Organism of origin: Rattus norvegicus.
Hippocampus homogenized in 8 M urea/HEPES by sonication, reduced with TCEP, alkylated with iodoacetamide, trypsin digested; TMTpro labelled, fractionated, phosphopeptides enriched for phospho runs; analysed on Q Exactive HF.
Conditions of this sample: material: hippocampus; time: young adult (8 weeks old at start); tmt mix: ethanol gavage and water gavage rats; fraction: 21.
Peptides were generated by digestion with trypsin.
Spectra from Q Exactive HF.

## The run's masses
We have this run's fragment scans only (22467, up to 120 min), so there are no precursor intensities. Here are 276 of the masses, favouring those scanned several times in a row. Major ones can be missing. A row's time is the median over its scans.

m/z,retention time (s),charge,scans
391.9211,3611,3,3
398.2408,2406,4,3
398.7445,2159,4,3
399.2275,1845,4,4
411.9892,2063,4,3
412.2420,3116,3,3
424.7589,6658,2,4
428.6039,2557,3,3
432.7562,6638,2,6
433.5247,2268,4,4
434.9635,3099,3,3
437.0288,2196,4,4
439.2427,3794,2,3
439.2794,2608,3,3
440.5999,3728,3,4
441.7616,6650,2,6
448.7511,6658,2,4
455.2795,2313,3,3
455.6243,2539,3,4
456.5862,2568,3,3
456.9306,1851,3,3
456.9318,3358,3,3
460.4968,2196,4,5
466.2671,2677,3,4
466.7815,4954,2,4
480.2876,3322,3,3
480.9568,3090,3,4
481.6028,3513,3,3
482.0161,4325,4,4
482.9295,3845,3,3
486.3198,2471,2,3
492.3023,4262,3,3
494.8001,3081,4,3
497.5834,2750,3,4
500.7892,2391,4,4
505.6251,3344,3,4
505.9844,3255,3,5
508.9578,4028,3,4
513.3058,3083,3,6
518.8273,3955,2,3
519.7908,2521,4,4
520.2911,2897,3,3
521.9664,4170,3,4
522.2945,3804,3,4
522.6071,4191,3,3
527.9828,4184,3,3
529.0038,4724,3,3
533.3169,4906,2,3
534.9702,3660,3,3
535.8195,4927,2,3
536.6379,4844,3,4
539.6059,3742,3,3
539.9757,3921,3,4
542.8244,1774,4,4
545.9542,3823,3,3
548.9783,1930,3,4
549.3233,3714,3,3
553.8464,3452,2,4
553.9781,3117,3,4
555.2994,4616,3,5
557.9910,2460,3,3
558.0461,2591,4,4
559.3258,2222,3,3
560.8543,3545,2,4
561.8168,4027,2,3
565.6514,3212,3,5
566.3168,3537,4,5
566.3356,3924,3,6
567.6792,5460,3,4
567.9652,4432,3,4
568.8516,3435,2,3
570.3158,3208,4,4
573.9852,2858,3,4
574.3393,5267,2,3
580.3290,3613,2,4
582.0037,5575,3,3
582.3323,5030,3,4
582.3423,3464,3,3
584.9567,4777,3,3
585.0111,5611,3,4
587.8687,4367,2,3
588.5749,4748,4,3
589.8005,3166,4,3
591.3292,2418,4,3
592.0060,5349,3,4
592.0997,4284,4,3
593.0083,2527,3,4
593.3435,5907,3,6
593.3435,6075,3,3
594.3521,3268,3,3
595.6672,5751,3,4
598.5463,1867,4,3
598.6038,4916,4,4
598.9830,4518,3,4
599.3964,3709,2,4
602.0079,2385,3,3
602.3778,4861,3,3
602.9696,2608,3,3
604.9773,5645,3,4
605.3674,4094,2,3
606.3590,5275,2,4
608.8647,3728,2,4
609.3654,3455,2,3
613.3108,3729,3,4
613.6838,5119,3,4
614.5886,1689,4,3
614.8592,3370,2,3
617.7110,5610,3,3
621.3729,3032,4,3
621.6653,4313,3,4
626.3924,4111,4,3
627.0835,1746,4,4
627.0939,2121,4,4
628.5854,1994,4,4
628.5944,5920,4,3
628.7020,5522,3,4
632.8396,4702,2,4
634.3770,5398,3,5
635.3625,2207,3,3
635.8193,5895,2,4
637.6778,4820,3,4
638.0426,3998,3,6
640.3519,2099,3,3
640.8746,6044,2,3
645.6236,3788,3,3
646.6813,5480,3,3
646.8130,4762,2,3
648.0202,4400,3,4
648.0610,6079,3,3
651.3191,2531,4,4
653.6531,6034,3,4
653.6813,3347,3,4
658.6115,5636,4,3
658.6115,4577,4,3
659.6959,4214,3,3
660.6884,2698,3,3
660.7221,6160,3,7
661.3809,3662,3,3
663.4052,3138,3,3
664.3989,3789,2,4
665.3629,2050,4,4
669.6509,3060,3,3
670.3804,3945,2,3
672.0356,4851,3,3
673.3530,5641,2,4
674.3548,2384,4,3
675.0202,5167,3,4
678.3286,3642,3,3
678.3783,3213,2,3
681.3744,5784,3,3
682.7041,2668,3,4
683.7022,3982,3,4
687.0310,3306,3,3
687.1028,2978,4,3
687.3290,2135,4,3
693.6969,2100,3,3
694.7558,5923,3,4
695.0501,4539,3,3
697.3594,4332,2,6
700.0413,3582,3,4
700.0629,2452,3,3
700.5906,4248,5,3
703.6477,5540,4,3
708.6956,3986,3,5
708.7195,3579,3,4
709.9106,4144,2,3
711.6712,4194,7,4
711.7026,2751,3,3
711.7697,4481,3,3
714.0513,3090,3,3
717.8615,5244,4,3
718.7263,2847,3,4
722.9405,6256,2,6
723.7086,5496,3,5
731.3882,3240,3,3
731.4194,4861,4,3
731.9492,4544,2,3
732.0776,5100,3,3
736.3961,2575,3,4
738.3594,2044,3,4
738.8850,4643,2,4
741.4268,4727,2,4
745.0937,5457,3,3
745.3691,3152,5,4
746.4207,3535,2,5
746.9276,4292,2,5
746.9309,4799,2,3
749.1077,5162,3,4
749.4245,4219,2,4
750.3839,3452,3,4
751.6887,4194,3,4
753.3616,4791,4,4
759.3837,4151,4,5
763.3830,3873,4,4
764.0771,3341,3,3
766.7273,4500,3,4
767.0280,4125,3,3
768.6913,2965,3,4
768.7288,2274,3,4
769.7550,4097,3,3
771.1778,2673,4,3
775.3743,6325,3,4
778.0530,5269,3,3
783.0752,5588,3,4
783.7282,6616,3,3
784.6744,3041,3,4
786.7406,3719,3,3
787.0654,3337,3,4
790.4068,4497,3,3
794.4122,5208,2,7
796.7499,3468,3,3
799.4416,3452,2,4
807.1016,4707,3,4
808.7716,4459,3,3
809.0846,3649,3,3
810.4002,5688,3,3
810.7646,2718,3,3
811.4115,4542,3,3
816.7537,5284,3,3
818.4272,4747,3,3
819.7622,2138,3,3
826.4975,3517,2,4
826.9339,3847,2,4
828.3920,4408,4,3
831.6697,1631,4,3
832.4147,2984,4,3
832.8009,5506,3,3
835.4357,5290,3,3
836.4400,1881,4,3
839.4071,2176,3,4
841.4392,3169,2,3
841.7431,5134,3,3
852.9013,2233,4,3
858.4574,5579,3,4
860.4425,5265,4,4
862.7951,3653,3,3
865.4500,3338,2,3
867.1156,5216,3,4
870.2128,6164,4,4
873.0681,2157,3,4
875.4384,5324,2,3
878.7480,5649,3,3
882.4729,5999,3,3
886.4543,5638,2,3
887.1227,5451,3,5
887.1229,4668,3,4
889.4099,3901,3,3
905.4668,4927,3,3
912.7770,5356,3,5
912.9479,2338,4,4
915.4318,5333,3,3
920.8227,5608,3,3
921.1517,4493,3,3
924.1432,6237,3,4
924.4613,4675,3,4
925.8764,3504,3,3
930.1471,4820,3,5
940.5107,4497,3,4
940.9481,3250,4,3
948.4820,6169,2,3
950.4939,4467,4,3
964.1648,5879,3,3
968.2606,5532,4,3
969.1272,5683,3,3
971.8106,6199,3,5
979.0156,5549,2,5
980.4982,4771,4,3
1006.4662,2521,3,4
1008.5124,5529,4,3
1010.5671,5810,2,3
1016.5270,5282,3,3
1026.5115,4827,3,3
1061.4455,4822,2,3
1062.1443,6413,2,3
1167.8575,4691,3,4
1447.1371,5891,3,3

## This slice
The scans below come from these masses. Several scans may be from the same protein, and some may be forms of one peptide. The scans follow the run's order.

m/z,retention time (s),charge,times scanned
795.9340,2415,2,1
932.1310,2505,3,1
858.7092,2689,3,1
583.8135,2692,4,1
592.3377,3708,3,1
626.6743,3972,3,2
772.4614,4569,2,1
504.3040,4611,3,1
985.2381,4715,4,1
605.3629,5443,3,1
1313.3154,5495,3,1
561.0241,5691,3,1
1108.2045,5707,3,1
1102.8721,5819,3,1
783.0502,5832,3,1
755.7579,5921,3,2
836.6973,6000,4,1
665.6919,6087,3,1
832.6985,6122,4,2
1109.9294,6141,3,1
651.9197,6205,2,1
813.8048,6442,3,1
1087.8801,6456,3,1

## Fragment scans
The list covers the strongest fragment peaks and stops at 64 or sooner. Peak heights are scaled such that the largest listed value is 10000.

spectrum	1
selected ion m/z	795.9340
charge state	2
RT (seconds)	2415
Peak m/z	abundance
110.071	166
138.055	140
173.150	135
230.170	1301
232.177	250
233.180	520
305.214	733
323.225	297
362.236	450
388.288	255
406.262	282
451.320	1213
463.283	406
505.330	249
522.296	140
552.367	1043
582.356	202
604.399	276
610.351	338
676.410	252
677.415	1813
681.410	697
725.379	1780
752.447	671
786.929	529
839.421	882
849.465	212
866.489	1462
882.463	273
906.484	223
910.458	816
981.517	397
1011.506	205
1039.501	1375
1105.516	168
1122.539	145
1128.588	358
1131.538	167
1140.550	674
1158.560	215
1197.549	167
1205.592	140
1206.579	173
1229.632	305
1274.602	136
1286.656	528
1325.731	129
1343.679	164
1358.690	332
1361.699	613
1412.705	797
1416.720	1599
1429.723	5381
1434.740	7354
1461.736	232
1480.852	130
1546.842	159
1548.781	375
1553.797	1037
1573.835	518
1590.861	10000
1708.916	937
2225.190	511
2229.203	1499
Sequence: [TMTpro]-GTFDNAETK[TMTpro] (99%)
Protein: Cytoplasmic dynein 1 heavy chain 1 (Dync1h1, P38650)
Matched peaks:
305.21 cleaved tag
362.24 b1
451.32 y1
463.28 b2
552.37 y2
582.36 a3
610.35 b3
681.41 y3
725.38 b4
752.45 y4
786.93 precursor-18^2
839.42 b5
849.47 y5-17
866.49 y5
882.46 a6
910.46 b6
981.52 y6
1011.51 a7
1039.50 b7
1122.54 b8-18
1128.59 y7
1140.55 b8
1229.63 y8
1590.86 precursor
Probable second peptide in the scan: [TMTpro]-TVVGK[TMTpro]EEEGGDPEK[TMTpro], 3+, precursor 796.11. Ions: b2 505.33, b3 604.40, y3 677.42, y6 906.48, b8 1480.85

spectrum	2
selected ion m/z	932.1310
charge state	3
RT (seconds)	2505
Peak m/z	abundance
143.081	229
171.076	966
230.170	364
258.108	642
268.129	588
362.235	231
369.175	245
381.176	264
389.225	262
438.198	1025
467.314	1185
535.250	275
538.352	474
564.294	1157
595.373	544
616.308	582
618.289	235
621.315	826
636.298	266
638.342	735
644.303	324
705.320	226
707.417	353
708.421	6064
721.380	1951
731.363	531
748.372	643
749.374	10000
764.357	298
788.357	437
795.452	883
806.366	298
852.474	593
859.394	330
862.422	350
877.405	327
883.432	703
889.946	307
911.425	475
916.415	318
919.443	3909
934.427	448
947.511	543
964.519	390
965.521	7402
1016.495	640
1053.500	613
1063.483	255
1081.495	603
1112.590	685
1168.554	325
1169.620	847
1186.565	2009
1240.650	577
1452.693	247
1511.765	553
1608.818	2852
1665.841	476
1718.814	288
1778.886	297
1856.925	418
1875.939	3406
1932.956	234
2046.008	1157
Sequence: no reliable match

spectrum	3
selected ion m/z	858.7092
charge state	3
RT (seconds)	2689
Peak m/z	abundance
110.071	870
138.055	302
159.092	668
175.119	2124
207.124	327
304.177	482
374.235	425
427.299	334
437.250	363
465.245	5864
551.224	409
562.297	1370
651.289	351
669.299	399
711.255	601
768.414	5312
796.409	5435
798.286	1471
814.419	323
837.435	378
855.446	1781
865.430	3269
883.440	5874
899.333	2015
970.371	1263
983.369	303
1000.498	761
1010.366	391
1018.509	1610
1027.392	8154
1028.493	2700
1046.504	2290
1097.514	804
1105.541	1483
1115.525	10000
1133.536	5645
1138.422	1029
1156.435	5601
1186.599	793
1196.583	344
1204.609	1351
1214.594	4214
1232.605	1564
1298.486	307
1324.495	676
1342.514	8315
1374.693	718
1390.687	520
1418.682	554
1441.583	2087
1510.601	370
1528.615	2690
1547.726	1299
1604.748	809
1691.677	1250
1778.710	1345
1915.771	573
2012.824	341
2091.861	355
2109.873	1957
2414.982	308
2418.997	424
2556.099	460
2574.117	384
Sequence: [TMTpro]-C[Carbamidomethyl]PPHSYSVWEGATSC[Carbamidomethyl]TC[Carbamidomethyl]DR (99%)
Protein: receptor protein-tyrosine kinase (Epha4, D3ZZK3)
Matched peaks:
110.07 immonium H
159.09 immonium W
175.12 y1
437.25 a1
465.25 b1
551.22 y4
562.30 b2
669.30 PPHSYS internal
711.26 y5
768.41 a4
796.41 b4
798.29 y6
855.45 a5
865.43 b5-18
883.44 b5
899.33 y7
970.37 y8
1010.37 y9-17
1018.51 a6
1027.39 y9
1028.49 b6-18
1046.50 b6
1105.54 a7
1115.53 b7-18
1133.54 b7
1138.42 y10-18
1156.44 y10
1204.61 a8
1214.59 b8-18
1232.61 b8
1324.50 y11-18
1342.51 y11
1390.69 a9
1418.68 b9
1441.58 y12
1510.60 y13-18
1528.62 y13
1547.73 b10
1604.75 b11
1691.68 y14
1778.71 y15
1915.77 y16
2012.82 y17
2091.86 y18-18
2109.87 y18
2574.12 precursor

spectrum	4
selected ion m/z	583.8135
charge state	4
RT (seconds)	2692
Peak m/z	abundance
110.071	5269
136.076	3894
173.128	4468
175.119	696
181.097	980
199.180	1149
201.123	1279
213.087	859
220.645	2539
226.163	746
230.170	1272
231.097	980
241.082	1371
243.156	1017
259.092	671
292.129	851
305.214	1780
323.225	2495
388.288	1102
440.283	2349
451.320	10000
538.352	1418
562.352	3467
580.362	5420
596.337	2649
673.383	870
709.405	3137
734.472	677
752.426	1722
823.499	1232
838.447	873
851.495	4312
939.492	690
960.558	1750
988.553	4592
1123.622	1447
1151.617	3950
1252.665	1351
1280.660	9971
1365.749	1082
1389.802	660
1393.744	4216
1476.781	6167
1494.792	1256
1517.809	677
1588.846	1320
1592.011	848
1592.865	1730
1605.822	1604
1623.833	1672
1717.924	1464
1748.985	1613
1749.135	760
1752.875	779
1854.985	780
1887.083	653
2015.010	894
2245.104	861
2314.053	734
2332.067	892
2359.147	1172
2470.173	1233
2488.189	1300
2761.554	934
Sequence: [TMTpro]-YQVGVHYELTEEEK[TMTpro] (99%)
Protein: Cytoplasmic dynein 1 heavy chain 1 (Dync1h1, P38650)
Matched peaks:
110.07 immonium H
136.08 immonium Y
213.09 TE-18 internal
226.16 y1^2
231.10 TE internal
241.08 EE-18 internal
259.09 EE internal
305.21 cleaved tag
440.28 a1
451.32 y1
562.35 y2-18
580.36 y2
596.34 b2
709.41 y3
752.43 b4
823.50 a5
838.45 y4
851.50 b5
939.49 y5
960.56 a6
988.55 b6
1123.62 a7
1151.62 b7
1252.67 a8
1280.66 b8
1365.75 a9
1393.74 b9
1476.78 b10-18
1494.79 b10
1605.82 b11-18
1623.83 b11
1752.88 b12

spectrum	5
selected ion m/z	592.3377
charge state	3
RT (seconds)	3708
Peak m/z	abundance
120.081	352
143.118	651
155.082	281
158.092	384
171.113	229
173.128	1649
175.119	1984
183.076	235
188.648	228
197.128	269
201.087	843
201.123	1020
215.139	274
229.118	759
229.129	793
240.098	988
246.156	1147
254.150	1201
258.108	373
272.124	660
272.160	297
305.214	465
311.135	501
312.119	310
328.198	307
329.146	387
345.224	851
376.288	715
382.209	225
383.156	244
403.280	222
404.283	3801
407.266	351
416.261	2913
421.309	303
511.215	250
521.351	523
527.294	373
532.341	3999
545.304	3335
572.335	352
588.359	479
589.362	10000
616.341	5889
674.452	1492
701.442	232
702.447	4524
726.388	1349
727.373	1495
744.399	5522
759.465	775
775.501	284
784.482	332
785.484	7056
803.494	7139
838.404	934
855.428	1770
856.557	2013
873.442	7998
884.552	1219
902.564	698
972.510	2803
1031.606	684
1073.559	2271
Sequence: [TMTpro]-VQGLTVEQAEAVAR (99%)
Protein: Cytoplasmic dynein 1 heavy chain 1 (Dync1h1, P38650)
Matched peaks:
143.12 GL-28 internal
158.09 y1-17
171.11 GL internal
173.13 TV-28 internal
175.12 y1
183.08 AE-18 internal
197.13 LT-18 internal
201.09 AE internal
201.12 TV internal
215.14 LT internal
229.12 VE internal
229.13 y2-17
240.10 EQ-18 internal
246.16 y2
254.15 GLT-18 internal
258.11 EQ internal
272.12 AEA internal
272.16 GLT internal
305.21 cleaved tag
311.14 EQA-18 internal
328.20 y3-17
329.15 EQA internal
345.22 y3
376.29 a1
404.28 b1
416.26 y4
527.29 y5-18
532.34 b2
545.30 y5
572.34 b3-17
589.36 b3
616.34 y6
674.45 a4
702.45 b4
726.39 y7-18
727.37 y7-17
744.40 y7
775.50 a5
785.48 b5-18
803.49 b5
855.43 y8-18
873.44 y8
884.55 b6-18
902.56 b6
972.51 y9
1031.61 b7
1073.56 y10

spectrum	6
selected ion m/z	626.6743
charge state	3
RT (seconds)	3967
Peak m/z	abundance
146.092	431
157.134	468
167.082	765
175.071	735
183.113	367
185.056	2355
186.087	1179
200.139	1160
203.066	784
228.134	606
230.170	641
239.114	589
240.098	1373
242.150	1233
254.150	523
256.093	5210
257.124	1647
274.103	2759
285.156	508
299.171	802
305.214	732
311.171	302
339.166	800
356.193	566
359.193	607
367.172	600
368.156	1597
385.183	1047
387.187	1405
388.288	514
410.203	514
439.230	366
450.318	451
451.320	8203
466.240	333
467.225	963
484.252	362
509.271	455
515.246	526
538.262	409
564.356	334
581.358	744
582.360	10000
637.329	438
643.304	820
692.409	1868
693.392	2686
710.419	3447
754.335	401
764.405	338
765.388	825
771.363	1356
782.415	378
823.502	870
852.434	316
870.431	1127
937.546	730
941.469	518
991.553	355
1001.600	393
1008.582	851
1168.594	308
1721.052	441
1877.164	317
Sequence: DSAIQQQVANLQMK[TMTpro] (99%)
Protein: Cytoplasmic dynein 1 heavy chain 1 (Dync1h1, P38650)
Matched peaks:
175.07 a2
185.06 b2-18
186.09 AN internal
200.14 QV-28 internal
203.07 b2
228.13 QV internal
242.15 IQ internal
256.09 b3-18
257.12 QQ internal
274.10 b3
285.16 VAN internal
299.17 QVA internal
305.21 cleaved tag
356.19 QQV internal
359.19 a4
385.18 QQQ internal
387.19 b4
451.32 y1
484.25 QQQV internal
515.25 b5
582.36 y2
643.30 b6
692.41 y3-18
693.39 y3-17
710.42 y3
754.34 b7-17
771.36 b7
823.50 y4
870.43 b8
937.55 y5
941.47 b9
991.55 y6-17
1008.58 y6
1168.59 b11

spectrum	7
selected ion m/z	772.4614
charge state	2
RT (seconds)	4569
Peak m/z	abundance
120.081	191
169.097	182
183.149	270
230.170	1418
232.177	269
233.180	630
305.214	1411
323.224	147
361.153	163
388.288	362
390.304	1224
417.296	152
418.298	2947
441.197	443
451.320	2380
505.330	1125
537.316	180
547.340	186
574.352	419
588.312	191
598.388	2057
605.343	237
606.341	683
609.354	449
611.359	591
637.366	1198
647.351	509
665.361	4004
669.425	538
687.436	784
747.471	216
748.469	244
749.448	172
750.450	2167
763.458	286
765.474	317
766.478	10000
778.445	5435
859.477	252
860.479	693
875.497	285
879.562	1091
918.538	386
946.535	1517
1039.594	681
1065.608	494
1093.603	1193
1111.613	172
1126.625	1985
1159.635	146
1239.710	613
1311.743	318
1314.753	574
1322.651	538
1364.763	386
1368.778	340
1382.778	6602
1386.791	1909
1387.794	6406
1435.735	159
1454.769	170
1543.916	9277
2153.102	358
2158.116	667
Sequence: [TMTpro]-LSC[Carbamidomethyl]LPAFK[TMTpro] (99%)
Protein: Cytoplasmic dynein 1 heavy chain 1 (Dync1h1, P38650)
Matched peaks:
120.08 immonium F
169.10 PA internal
305.21 cleaved tag
361.15 SC[Carbamidomethyl]L internal
390.30 a1
418.30 b1
451.32 y1
505.33 b2
598.39 y2
637.37 a3
647.35 b3-18
665.36 b3
669.43 y3
748.47 y4-18
749.45 y4-17
750.45 a4
763.46 precursor-18^2
766.48 y4
778.45 b4
875.50 b5
879.56 y5
918.54 a6
946.54 b6
1039.59 y6
1065.61 a7
1093.60 b7
1126.63 y7
1543.92 precursor

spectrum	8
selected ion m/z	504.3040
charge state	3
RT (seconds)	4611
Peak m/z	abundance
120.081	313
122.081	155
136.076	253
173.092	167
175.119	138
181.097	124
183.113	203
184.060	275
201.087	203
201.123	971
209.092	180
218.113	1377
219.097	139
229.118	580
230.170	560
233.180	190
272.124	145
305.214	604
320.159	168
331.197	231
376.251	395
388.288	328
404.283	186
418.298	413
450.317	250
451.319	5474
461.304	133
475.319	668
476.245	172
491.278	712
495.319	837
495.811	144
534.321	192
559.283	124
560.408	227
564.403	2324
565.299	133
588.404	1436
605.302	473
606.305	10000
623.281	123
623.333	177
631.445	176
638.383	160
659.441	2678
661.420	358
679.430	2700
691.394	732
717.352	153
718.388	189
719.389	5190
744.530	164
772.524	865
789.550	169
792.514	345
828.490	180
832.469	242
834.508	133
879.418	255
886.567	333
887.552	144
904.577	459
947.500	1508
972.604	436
Sequence: [TMTpro]-ADDILDLK[TMTpro] (99%)
Protein: Conserved oligomeric Golgi complex subunit 4 (Cog4, A6IZ72)
Matched peaks:
201.12 DI-28 internal
229.12 DI internal
305.21 cleaved tag
376.25 b1
451.32 y1
491.28 b2
564.40 y2
606.31 b3
661.42 y3-18
679.43 y3
691.39 a4
719.39 b4
792.51 y4
832.47 b5
947.50 b6

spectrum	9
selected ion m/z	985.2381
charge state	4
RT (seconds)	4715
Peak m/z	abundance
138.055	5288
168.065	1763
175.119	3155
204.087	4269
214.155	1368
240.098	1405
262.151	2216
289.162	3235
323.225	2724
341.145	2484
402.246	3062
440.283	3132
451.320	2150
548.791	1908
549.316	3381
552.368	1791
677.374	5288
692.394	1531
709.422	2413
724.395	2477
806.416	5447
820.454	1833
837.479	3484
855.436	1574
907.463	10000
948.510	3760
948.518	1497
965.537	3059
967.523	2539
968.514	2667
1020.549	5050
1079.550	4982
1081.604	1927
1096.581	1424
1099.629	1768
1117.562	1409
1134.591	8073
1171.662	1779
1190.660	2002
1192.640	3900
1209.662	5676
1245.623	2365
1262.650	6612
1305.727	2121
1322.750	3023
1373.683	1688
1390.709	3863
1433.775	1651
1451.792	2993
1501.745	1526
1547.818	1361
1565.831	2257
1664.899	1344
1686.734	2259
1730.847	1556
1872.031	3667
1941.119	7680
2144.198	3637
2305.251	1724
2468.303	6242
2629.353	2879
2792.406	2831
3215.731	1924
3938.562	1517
Sequence: [TMTpro]-QIYQQMLLEGGVNQEDGPDQQQNLTEQFLNR (99%)
Protein: WD repeat domain 47 (Wdr47, G3V9M3)
Matched peaks:
175.12 y1
289.16 y2
341.15 PDQ internal
402.25 y3
549.32 y4
677.37 y5
692.39 b3-17
709.42 b3
806.42 y6
820.45 b4-17
837.48 b4
907.46 y7
948.51 b5-17
965.54 b5
1020.55 y8
1079.55 b6-17
1096.58 b6
1117.56 y9-17
1134.59 y9
1192.64 b7-17
1209.66 b7
1245.62 y10-17
1262.65 y10
1305.73 b8-17
1322.75 b8
1373.68 y11-17
1390.71 y11
1433.78 b9-18
1451.79 b9
1501.75 y12-17
1547.82 b11-18
1565.83 b11
1664.90 b12
1730.85 y14

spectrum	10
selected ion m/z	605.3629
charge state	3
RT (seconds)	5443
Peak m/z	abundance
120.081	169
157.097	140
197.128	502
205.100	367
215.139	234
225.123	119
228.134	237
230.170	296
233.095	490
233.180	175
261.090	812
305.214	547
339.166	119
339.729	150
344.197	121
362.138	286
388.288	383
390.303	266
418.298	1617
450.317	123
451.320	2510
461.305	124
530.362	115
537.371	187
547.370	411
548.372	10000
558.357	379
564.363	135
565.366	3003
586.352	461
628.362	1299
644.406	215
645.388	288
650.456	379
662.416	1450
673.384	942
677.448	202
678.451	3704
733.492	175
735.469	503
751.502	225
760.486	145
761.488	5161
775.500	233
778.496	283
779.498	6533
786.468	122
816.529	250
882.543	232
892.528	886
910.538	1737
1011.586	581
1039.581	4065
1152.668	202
Sequence: [TMTpro]-LFLTMEINPK[TMTpro] (99%)
Protein: a variant or close relative of Cytoplasmic dynein 1 heavy chain 1 (Dync1h1, P38650)
Matched peaks:
120.08 immonium F
197.13 LT-18 internal
205.10 TM-28 internal
215.14 LT internal
228.13 IN internal
233.10 TM internal
261.09 ME internal
305.21 cleaved tag
362.14 TME internal
390.30 a1
418.30 b1
451.32 y1
530.36 y2-18
537.37 a2
548.37 y2
565.37 b2
644.41 y3-18
645.39 y3-17
650.46 a3
662.42 y3
678.45 b3
751.50 a4
761.49 b4-18
775.50 y4
779.50 b4
882.54 a5
892.53 b5-18
910.54 b5
1011.59 a6
1039.58 b6
1152.67 b7

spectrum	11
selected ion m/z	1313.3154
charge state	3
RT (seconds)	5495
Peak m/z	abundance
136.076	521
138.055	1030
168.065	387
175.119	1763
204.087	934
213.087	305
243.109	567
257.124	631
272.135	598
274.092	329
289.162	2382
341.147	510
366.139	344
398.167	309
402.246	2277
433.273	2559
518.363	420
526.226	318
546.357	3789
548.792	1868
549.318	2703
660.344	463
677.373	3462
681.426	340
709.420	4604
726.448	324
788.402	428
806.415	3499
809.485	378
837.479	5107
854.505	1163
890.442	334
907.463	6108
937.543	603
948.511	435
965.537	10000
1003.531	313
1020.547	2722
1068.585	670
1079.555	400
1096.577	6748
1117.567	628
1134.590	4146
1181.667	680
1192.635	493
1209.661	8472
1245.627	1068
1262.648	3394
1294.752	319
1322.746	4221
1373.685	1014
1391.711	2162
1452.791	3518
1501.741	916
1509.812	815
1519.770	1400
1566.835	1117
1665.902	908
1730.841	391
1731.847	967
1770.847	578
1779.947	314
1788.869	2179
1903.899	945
Same neutral mass as scan 9, at another charge, but 13 min later. Recurring here: scan 9's y4, y5, y6, y7, y8, y9, y10 and y14.
Sequence: [TMTpro]-QIYQQMLLEGGVNQEDGPDQQQNLTEQFLNR (99%)
Protein: WD repeat domain 47 (Wdr47, G3V9M3)
Matched peaks:
136.08 immonium Y
175.12 y1
213.09 PD internal
243.11 NQ internal
257.12 QQ internal
272.14 y2-17
289.16 y2
341.15 PDQ internal
398.17 GPDQ internal
402.25 y3
433.27 b1
518.36 a2
546.36 b2
549.32 y4
660.34 y5-17
677.37 y5
681.43 a3
709.42 b3
788.40 y6-18
806.42 y6
809.49 a4
837.48 b4
890.44 y7-17
907.46 y7
937.54 a5
948.51 b5-17
965.54 b5
1020.55 y8
1068.59 a6
1079.56 b6-17
1096.58 b6
1117.57 y9-17
1134.59 y9
1181.67 a7
1192.64 b7-17
1209.66 b7
1245.63 y10-17
1262.65 y10
1294.75 a8
1322.75 b8
1373.69 y11-17
1501.74 y12-17
1730.84 y14
1770.85 y15-17

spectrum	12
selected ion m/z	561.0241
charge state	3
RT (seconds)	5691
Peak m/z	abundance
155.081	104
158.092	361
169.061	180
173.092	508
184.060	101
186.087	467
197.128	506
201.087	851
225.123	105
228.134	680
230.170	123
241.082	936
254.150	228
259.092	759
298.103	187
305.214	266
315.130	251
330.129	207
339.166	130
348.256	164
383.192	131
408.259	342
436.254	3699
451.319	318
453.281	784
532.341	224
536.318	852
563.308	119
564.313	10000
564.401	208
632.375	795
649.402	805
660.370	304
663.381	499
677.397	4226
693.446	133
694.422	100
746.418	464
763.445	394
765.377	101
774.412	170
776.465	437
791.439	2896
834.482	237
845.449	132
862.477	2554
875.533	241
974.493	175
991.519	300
Sequence: [TMTpro]-INMLVIELK[TMTpro] (90%)
Protein: Cytoplasmic dynein 1 heavy chain 1 (Dync1h1, P38650)
Matched peaks:
305.21 cleaved tag
451.32 y1
532.34 b2
564.40 y2
663.38 b3
693.45 y3
776.47 b4
875.53 b5

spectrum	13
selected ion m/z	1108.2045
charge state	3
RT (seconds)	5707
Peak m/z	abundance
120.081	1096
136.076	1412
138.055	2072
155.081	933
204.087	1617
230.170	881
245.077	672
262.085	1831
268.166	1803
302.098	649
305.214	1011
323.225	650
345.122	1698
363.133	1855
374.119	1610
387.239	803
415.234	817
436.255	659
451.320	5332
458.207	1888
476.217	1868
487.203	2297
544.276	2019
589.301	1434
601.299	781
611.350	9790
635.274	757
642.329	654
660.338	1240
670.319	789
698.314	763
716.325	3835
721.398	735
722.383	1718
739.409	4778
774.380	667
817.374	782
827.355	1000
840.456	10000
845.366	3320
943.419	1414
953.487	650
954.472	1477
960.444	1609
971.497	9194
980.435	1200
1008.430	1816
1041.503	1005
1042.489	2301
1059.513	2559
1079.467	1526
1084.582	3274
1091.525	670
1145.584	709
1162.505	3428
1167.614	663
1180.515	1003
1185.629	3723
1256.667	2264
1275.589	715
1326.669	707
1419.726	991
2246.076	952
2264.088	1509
Sequence: M[Oxidation]NTLLANGEVPGLFEGDEYATLMTQC[Carbamidomethyl]K[TMTpro] (99%)
Protein: Cytoplasmic dynein 1 heavy chain 1 (Dync1h1, P38650)
Matched peaks:
120.08 immonium F
136.08 immonium Y
155.08 PG internal
245.08 DE internal
262.09 b2
268.17 PGL internal
302.10 EGD internal
305.21 cleaved tag
345.12 b3-18
363.13 b3
415.23 PGLF internal
451.32 y1
458.21 b4-18
476.22 b4
544.28 PGLFE internal
589.30 b5
601.30 PGLFEG internal
611.35 y2
642.33 b6-18
660.34 b6
721.40 y3-18
722.38 y3-17
739.41 y3
774.38 b7
840.46 y4
943.42 b9-17
953.49 y5-18
954.47 y5-17
960.44 b9
971.50 y5
1041.50 b10-18
1042.49 b10-17
1059.51 b10
1084.58 y6
1167.61 y7-18
1185.63 y7
1256.67 y8
1326.67 b13
1419.73 y9
2246.08 y17-18
2264.09 y17

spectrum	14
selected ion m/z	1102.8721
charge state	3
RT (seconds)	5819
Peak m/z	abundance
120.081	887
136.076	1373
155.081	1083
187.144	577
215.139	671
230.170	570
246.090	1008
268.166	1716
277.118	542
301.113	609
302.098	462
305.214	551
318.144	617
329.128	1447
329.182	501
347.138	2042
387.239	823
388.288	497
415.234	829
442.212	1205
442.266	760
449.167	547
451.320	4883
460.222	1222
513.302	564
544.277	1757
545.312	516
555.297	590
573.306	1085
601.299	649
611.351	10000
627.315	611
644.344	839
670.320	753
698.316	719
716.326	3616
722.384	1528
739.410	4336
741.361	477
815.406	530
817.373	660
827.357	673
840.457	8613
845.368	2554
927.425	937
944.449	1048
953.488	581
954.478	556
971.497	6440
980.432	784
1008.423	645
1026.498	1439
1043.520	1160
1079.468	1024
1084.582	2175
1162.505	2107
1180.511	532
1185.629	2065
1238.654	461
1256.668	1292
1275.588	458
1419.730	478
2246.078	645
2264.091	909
Relative to scan 13, the neutral mass is about 16.00 Da lighter. Recurring here: scan 13's y3, y4, y5, y6, y7, y8, y9 and y17. Shifted by that mass: scan 13's b2 to 246.09, b3 to 347.14, b4 to 460.22, b5 to 573.31, b6 to 644.34.
Sequence: MNTLLANGEVPGLFEGDEYATLMTQC[Carbamidomethyl]K[TMTpro] (99%)
Protein: Cytoplasmic dynein 1 heavy chain 1 (Dync1h1, P38650)
Matched peaks:
120.08 immonium F
136.08 immonium Y
155.08 PG internal
187.14 TL-28 internal
215.14 TL internal
246.09 b2
268.17 PGL internal
277.12 FE internal
301.11 NGE internal
302.10 EGD internal
305.21 cleaved tag
329.13 b3-18
329.18 NTL internal
347.14 b3
415.23 PGLF internal
442.21 b4-18
442.27 NTLL internal
449.17 FEGD internal
451.32 y1
460.22 b4
544.28 PGLFE internal
545.31 a5
555.30 b5-18
573.31 b5
601.30 PGLFEG internal
611.35 y2
627.32 b6-17
644.34 b6
722.38 y3-17
739.41 y3
741.36 b7-17
815.41 b8
840.46 y4
927.43 b9-17
944.45 b9
953.49 y5-18
954.48 y5-17
971.50 y5
1026.50 b10-17
1043.52 b10
1084.58 y6
1185.63 y7
1238.65 y8-18
1256.67 y8
1419.73 y9
2246.08 y17-18
2264.09 y17

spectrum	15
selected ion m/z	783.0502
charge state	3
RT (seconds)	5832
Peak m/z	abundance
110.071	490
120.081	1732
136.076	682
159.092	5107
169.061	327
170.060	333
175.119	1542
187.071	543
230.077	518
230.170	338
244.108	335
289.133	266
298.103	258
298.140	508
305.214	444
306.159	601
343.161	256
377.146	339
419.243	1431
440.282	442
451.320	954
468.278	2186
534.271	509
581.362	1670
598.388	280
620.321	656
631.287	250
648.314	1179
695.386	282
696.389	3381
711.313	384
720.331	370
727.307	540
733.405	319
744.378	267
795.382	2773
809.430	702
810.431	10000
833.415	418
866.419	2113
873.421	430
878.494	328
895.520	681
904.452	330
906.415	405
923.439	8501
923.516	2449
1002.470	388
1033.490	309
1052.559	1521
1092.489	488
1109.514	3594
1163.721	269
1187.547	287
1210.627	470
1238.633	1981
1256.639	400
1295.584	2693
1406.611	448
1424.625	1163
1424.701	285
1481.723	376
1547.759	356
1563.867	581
Sequence: [TMTpro]-YIDNIEGEWGAFNDIMR (99%)
Protein: Cytoplasmic dynein 1 heavy chain 1 (Dync1h1, P38650)
Matched peaks:
120.08 immonium F
136.08 immonium Y
159.09 immonium W
169.06 EG-18 internal
175.12 y1
187.07 EG internal
230.08 DN internal
244.11 WG internal
289.13 y2-17
305.21 cleaved tag
306.16 y2
343.16 IDN internal
377.15 FND internal
419.24 y3
440.28 a1
468.28 b1
534.27 y4
581.36 b2
631.29 y5-17
648.31 y5
696.39 b3
795.38 y6
810.43 b4
866.42 y7
895.52 a5
906.42 y8-17
923.44 y8
923.52 b5
1052.56 b6
1092.49 y9-17
1109.51 y9
1210.63 a8
1238.63 b8
1295.58 y11
1406.61 y12-18
1424.63 y12
1424.70 b9
1481.72 b10

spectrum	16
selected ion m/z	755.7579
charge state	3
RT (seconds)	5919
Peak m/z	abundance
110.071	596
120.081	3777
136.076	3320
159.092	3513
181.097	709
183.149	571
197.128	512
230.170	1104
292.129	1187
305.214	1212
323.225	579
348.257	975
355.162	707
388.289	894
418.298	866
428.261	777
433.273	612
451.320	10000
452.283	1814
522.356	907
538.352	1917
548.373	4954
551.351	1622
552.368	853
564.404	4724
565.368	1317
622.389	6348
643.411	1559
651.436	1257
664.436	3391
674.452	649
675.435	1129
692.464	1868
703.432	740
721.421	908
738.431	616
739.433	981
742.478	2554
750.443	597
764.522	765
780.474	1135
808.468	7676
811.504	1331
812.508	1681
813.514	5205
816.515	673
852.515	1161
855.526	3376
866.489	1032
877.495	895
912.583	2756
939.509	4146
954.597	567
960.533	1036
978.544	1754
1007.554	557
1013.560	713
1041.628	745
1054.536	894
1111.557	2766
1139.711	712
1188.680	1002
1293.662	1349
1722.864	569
Sequence: [TMTpro]-FVAWMN[Deamidated]GLSVYQIK[TMTpro] (99%)
Protein: Cytoplasmic dynein 1 heavy chain 1 (Dync1h1, P38650)
Matched peaks:
120.08 immonium F
136.08 immonium Y
159.09 immonium W
292.13 YQ internal
305.21 cleaved tag
451.32 y1
452.28 b1
551.35 b2
564.40 y2
622.39 b3
674.45 y3-18
675.44 y3-17
692.46 y3
780.47 a4
808.47 b4
855.53 y4
939.51 b5
954.60 y5
1041.63 y6
1054.54 b6
1111.56 b7
1293.66 b9-18

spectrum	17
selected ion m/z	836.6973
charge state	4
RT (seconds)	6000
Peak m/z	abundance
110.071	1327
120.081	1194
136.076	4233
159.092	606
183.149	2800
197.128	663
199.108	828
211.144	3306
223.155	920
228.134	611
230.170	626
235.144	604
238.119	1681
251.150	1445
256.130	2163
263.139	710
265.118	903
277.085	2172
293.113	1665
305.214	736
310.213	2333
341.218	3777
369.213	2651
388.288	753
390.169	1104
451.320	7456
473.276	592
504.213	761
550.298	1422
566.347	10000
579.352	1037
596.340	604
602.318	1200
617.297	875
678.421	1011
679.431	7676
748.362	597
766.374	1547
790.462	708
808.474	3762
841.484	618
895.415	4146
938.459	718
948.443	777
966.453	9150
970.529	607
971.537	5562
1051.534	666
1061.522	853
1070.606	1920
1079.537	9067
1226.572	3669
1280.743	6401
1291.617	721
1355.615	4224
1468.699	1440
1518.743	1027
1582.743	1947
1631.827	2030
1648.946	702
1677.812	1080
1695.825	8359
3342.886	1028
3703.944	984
Sequence: HLEGLSEEAIM[Oxidation]ELNLPTGIPIVYELDK[TMTpro] (99%)
Protein: Phosphoglycerate mutase 1 (Pgam1, P25113)
Matched peaks:
110.07 immonium H
136.08 immonium Y
183.15 LP-28 internal
199.11 PT internal
211.14 LP internal
223.16 a2
228.13 LN internal
235.14 VY-28 internal
238.12 PTG-18 internal
251.15 b2
256.13 PTG internal
263.14 VY internal
265.12 YE-28 internal
277.09 M[Oxidation]E internal
293.11 YE internal
305.21 cleaved tag
310.21 PIV internal
341.22 LNL internal
369.21 LPTG internal
390.17 IM[Oxidation]E internal
451.32 y1
473.28 PIVY internal
504.21 M[Oxidation]ELN internal
550.30 b5
566.35 y2
579.35 PTGIPI internal
602.32 PIVYE internal
679.43 y3
748.36 b7-18
766.37 b7
790.46 y4-18
808.47 y4
895.42 b8
938.46 b17-18^2
948.44 b9-18
966.45 b9
971.54 y5
1061.52 b10-18
1070.61 y6
1079.54 b10
1226.57 b11
1280.74 y8
1291.62 b12-64
1355.62 b12
1468.70 b13
1518.74 b14-64
1582.74 b14
1631.83 b15-64
1648.95 y12
1677.81 b15-18
1695.83 b15

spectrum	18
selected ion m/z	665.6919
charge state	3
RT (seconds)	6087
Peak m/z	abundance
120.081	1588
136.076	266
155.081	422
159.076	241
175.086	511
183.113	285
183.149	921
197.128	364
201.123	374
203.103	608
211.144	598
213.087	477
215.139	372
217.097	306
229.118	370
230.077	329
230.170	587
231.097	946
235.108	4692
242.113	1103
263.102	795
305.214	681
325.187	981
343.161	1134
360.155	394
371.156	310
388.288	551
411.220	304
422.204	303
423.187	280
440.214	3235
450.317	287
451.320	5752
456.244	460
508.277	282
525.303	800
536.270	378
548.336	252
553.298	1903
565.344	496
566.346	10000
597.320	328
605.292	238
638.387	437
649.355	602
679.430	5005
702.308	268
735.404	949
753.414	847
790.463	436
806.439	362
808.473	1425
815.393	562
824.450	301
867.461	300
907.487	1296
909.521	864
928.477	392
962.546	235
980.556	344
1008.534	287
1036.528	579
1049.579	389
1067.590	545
Sequence: DFPLNDLLSATELDK[TMTpro] (99%)
Protein: Cytoplasmic dynein 1 heavy chain 1 (Dync1h1, P38650)
Matched peaks:
120.08 immonium F
159.08 SA internal
183.11 LS-18 internal
183.15 PL-28 internal
201.12 LS internal
203.10 TE-28 internal
211.14 PL internal
213.09 TE-18 internal
229.12 DL internal
230.08 ND internal
231.10 TE internal
235.11 a2
263.10 b2
305.21 cleaved tag
325.19 PLN internal
343.16 LND internal
360.16 b3
440.21 PLND internal
451.32 y1
456.24 LNDL internal
548.34 y2-18
553.30 PLNDL internal
566.35 y2
679.43 y3
702.31 b6
790.46 y4-18
808.47 y4
815.39 b7
909.52 y5
928.48 b8
962.55 y6-18
980.56 y6
1049.58 y7-18
1067.59 y7

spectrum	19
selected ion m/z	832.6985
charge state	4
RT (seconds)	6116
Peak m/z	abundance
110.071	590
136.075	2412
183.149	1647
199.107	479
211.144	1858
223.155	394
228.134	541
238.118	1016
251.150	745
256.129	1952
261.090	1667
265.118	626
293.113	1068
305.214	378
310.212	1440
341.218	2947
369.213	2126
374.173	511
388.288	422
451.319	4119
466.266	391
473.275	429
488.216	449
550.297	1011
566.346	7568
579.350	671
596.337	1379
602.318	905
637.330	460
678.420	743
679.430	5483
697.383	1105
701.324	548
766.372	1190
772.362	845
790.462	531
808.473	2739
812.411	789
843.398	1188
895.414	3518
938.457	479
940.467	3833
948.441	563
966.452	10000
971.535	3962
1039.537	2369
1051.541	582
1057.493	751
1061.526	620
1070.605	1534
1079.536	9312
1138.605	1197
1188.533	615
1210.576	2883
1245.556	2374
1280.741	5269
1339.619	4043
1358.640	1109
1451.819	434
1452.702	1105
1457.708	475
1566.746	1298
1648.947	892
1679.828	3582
Compared with scan 17, this peptide measures about 16.00 Da lighter. Recurring here: that scan's y1, y2, y3, y4, y5, y6, y8 and y12. Moved by the same mass: scan 17's b11 to 1210.58, b12 to 1339.62, b13 to 1452.70, b14 to 1566.75, b15 to 1679.83.
Sequence: HLEGLSEEAIMELNLPTGIPIVYELDK[TMTpro] (99%)
Protein: Phosphoglycerate mutase 1 (Pgam1, P25113)
Matched peaks:
110.07 immonium H
136.08 immonium Y
183.15 LP-28 internal
199.11 PT internal
211.14 LP internal
223.16 a2
228.13 LN internal
238.12 PTG-18 internal
251.15 b2
256.13 PTG internal
261.09 ME internal
265.12 YE-28 internal
293.11 YE internal
305.21 cleaved tag
310.21 PIV internal
341.22 LNL internal
369.21 LPTG internal
374.17 IME internal
451.32 y1
466.27 PTGIP internal
473.28 PIVY internal
488.22 MELN internal
550.30 b5
566.35 y2
579.35 PTGIPI internal
602.32 PIVYE internal
637.33 b6
679.43 y3
766.37 b7
790.46 y4-18
808.47 y4
895.41 b8
938.46 a9
948.44 b9-18
966.45 b9
971.54 y5
1051.54 a10
1061.53 b10-18
1070.61 y6
1079.54 b10
1210.58 b11
1280.74 y8
1339.62 b12
1452.70 b13
1566.75 b14
1648.95 y12
1679.83 b15

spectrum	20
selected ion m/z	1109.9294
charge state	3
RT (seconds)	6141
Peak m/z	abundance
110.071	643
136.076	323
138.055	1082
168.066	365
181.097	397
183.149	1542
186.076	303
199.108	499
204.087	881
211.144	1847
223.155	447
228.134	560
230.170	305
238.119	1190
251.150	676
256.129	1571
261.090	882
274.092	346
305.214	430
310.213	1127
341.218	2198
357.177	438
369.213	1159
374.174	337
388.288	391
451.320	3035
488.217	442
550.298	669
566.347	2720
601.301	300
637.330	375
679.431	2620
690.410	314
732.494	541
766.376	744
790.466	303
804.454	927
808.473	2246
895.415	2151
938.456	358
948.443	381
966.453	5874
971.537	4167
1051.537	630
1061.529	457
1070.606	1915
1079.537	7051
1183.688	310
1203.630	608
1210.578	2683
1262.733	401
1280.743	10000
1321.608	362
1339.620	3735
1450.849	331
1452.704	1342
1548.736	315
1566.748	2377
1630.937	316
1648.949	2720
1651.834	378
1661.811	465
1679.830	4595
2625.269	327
The same neutral mass as scan 19, at another charge and at about the same time. The peaks in common include that scan's y1, y2, y3, y4, y5, y6, y8 and y12.
Sequence: HLEGLSEEAIMELNLPTGIPIVYELDK[TMTpro] (99%)
Protein: Phosphoglycerate mutase 1 (Pgam1, P25113)
Matched peaks:
110.07 immonium H
136.08 immonium Y
181.10 PT-18 internal
183.15 LP-28 internal
199.11 PT internal
211.14 LP internal
223.16 a2
228.13 LN internal
238.12 PTG-18 internal
251.15 b2
256.13 PTG internal
261.09 ME internal
305.21 cleaved tag
310.21 PIV internal
341.22 LNL internal
357.18 ELN internal
369.21 LPTG internal
374.17 IME internal
451.32 y1
488.22 MELN internal
550.30 b5
566.35 y2
637.33 b6
679.43 y3
766.38 b7
790.47 y4-18
808.47 y4
895.42 b8
938.46 a9
948.44 b9-18
966.45 b9
971.54 y5
1051.54 a10
1061.53 b10-18
1070.61 y6
1079.54 b10
1183.69 y7
1210.58 b11
1262.73 y8-18
1280.74 y8
1321.61 b12-18
1339.62 b12
1450.85 y10
1452.70 b13
1548.74 b14-18
1566.75 b14
1630.94 y12-18
1648.95 y12
1651.83 a15
1661.81 b15-18
1679.83 b15

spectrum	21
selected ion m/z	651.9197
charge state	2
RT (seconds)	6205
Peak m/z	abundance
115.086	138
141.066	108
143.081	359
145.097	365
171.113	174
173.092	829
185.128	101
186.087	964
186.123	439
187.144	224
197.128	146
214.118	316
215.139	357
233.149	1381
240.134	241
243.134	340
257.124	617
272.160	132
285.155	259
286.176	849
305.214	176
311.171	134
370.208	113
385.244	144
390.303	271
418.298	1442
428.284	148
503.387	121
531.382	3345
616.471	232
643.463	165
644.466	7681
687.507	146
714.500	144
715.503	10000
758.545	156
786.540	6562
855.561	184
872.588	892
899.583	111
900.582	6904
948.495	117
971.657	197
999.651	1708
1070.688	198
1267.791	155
Sequence: no confident match

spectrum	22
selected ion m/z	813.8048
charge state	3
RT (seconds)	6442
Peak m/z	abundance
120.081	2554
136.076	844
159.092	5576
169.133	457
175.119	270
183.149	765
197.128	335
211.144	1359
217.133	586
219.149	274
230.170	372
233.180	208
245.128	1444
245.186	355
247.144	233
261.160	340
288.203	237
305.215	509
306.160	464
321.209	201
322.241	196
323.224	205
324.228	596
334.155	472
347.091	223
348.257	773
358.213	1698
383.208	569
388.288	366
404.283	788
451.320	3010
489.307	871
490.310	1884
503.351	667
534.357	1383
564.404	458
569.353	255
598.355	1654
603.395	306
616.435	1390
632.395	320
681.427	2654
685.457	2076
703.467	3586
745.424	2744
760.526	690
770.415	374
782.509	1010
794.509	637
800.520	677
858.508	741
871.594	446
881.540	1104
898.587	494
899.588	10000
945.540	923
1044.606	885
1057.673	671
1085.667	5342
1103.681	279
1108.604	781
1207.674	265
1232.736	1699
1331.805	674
Sequence: [TMTpro]-VVLSPVWFVYSLFM[Oxidation]K[TMTpro] (99%)
Protein: NADH-cytochrome b5 reductase 3 (Cyb5r3, P20070)
Matched peaks:
120.08 immonium F
136.08 immonium Y
159.09 immonium W
169.13 PV-28 internal
197.13 PV internal
219.15 FV-28 internal
247.14 FV internal
261.16 LF internal
305.22 cleaved tag
306.16 WF-28 internal
334.16 WF internal
383.21 PVW internal
404.28 b1
451.32 y1
503.35 b2
534.36 y2-64
598.36 y2
616.44 b3
681.43 y3-64
685.46 b4-18
703.47 b4
745.42 y3
782.51 b5-18
794.51 y4-64
800.52 b5
858.51 y4
871.59 a6
881.54 y5-64
899.59 b6
945.54 y5
1044.61 y6-64
1057.67 a7
1085.67 b7
1108.60 y6
1207.67 y7
1232.74 b8
1331.81 b9

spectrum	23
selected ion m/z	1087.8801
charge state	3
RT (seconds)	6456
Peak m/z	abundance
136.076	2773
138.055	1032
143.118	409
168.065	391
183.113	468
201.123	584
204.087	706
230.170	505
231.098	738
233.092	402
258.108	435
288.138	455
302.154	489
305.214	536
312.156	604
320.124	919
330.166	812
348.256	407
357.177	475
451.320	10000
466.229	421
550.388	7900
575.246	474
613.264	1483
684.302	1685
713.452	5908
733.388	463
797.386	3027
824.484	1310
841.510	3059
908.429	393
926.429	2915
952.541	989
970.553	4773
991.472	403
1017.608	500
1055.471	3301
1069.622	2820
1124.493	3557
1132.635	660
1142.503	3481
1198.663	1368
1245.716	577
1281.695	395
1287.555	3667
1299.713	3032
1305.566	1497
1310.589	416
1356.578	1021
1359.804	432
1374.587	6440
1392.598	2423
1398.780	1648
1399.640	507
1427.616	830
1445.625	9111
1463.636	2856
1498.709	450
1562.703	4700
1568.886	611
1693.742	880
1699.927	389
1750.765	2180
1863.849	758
Sequence: M[Oxidation]PDGPVALEESYSAVMGIVTEVEQYVK[TMTpro] (50%); PM[Oxidation]DGPVALEESYSAVMGIVTEVEQYVK[TMTpro] (20%); MP[Oxidation]DGPVALEESYSAVMGIVTEVEQYVK[TMTpro] (15%); MPDGP[Oxidation]VALEESYSAVMGIVTEVEQYVK[TMTpro] (15%)
Protein: a variant or close relative of Cytoplasmic dynein 1 heavy chain 1 (Dync1h1, P38650), if the peptide is right
Matched peaks for the leading candidate:
136.08 immonium Y
183.11 VT-18 internal
201.12 VT internal
231.10 TE internal
258.11 EQ internal
288.14 VMG internal
302.15 AVM internal
305.21 cleaved tag
312.16 VTE-18 internal
330.17 VTE internal
357.18 VEQ internal
451.32 y1
466.23 PDGPV internal
550.39 y2
613.26 b6
684.30 b7
713.45 y3
733.39 b8-64
797.39 b8
824.48 y4-17
841.51 y4
926.43 b9
952.54 y5-18
970.55 y5
991.47 b10-64
1055.47 b10
1069.62 y6
1124.49 b11-18
1142.50 b11
1198.66 y7
1281.70 y8-18
1287.56 b12-18
1299.71 y8
1305.57 b12
1374.59 b13-18
1392.60 b13
1398.78 y9
1399.64 b14-64
1445.63 b14-18
1463.64 b14
1498.71 b15-64
1562.70 b15
1568.89 y11
1693.74 b16
1699.93 y12
1750.77 b17
1863.85 b18

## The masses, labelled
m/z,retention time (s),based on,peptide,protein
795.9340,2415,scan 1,[TMTpro]-GTFDNAETK[TMTpro],Dync1h1
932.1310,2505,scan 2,unassigned,-
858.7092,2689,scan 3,[TMTpro]-C[Carbamidomethyl]PPHSYSVWEGATSC[Carbamidomethyl]TC[Carbamidomethyl]DR,Epha4
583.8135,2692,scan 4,[TMTpro]-YQVGVHYELTEEEK[TMTpro],Dync1h1
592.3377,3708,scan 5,[TMTpro]-VQGLTVEQAEAVAR,Dync1h1
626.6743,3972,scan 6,DSAIQQQVANLQMK[TMTpro],Dync1h1
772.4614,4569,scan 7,[TMTpro]-LSC[Carbamidomethyl]LPAFK[TMTpro],Dync1h1
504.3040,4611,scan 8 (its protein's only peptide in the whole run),[TMTpro]-ADDILDLK[TMTpro],Cog4 (rests on one peptide)
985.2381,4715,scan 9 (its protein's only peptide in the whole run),[TMTpro]-QIYQQMLLEGGVNQEDGPDQQQNLTEQFLNR,Wdr47 (rests on one peptide)
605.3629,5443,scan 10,[TMTpro]-LFLTMEINPK[TMTpro],a variant or close relative of Dync1h1
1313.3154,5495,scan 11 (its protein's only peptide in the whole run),[TMTpro]-QIYQQMLLEGGVNQEDGPDQQQNLTEQFLNR,Wdr47 (rests on one peptide)
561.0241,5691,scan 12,[TMTpro]-INMLVIELK[TMTpro],Dync1h1
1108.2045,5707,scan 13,M[Oxidation]NTLLANGEVPGLFEGDEYATLMTQC[Carbamidomethyl]K[TMTpro],Dync1h1
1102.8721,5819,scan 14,MNTLLANGEVPGLFEGDEYATLMTQC[Carbamidomethyl]K[TMTpro],Dync1h1
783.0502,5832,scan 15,[TMTpro]-YIDNIEGEWGAFNDIMR,Dync1h1
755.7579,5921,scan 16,[TMTpro]-FVAWMN[Deamidated]GLSVYQIK[TMTpro],Dync1h1
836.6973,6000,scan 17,HLEGLSEEAIM[Oxidation]ELNLPTGIPIVYELDK[TMTpro],Pgam1
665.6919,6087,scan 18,DFPLNDLLSATELDK[TMTpro],Dync1h1
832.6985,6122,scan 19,HLEGLSEEAIMELNLPTGIPIVYELDK[TMTpro],Pgam1
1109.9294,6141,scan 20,HLEGLSEEAIMELNLPTGIPIVYELDK[TMTpro],Pgam1
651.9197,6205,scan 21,unassigned,-
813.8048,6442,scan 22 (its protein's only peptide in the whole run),[TMTpro]-VVLSPVWFVYSLFM[Oxidation]K[TMTpro],Cyb5r3 (rests on one peptide)
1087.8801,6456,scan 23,M[Oxidation]PDGPVALEESYSAVMGIVTEVEQYVK[TMTpro] (only a guess),"a variant or close relative of Dync1h1, if the peptide is right"

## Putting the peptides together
- Scans 1, 4, 5, 6, 7, 10, 12, 13, 14, 15, 16 and 18: 11 peptides of Cytoplasmic dynein 1 heavy chain 1 (Dync1h1, P38650) or of its close relatives. Scan 23 may belong here too.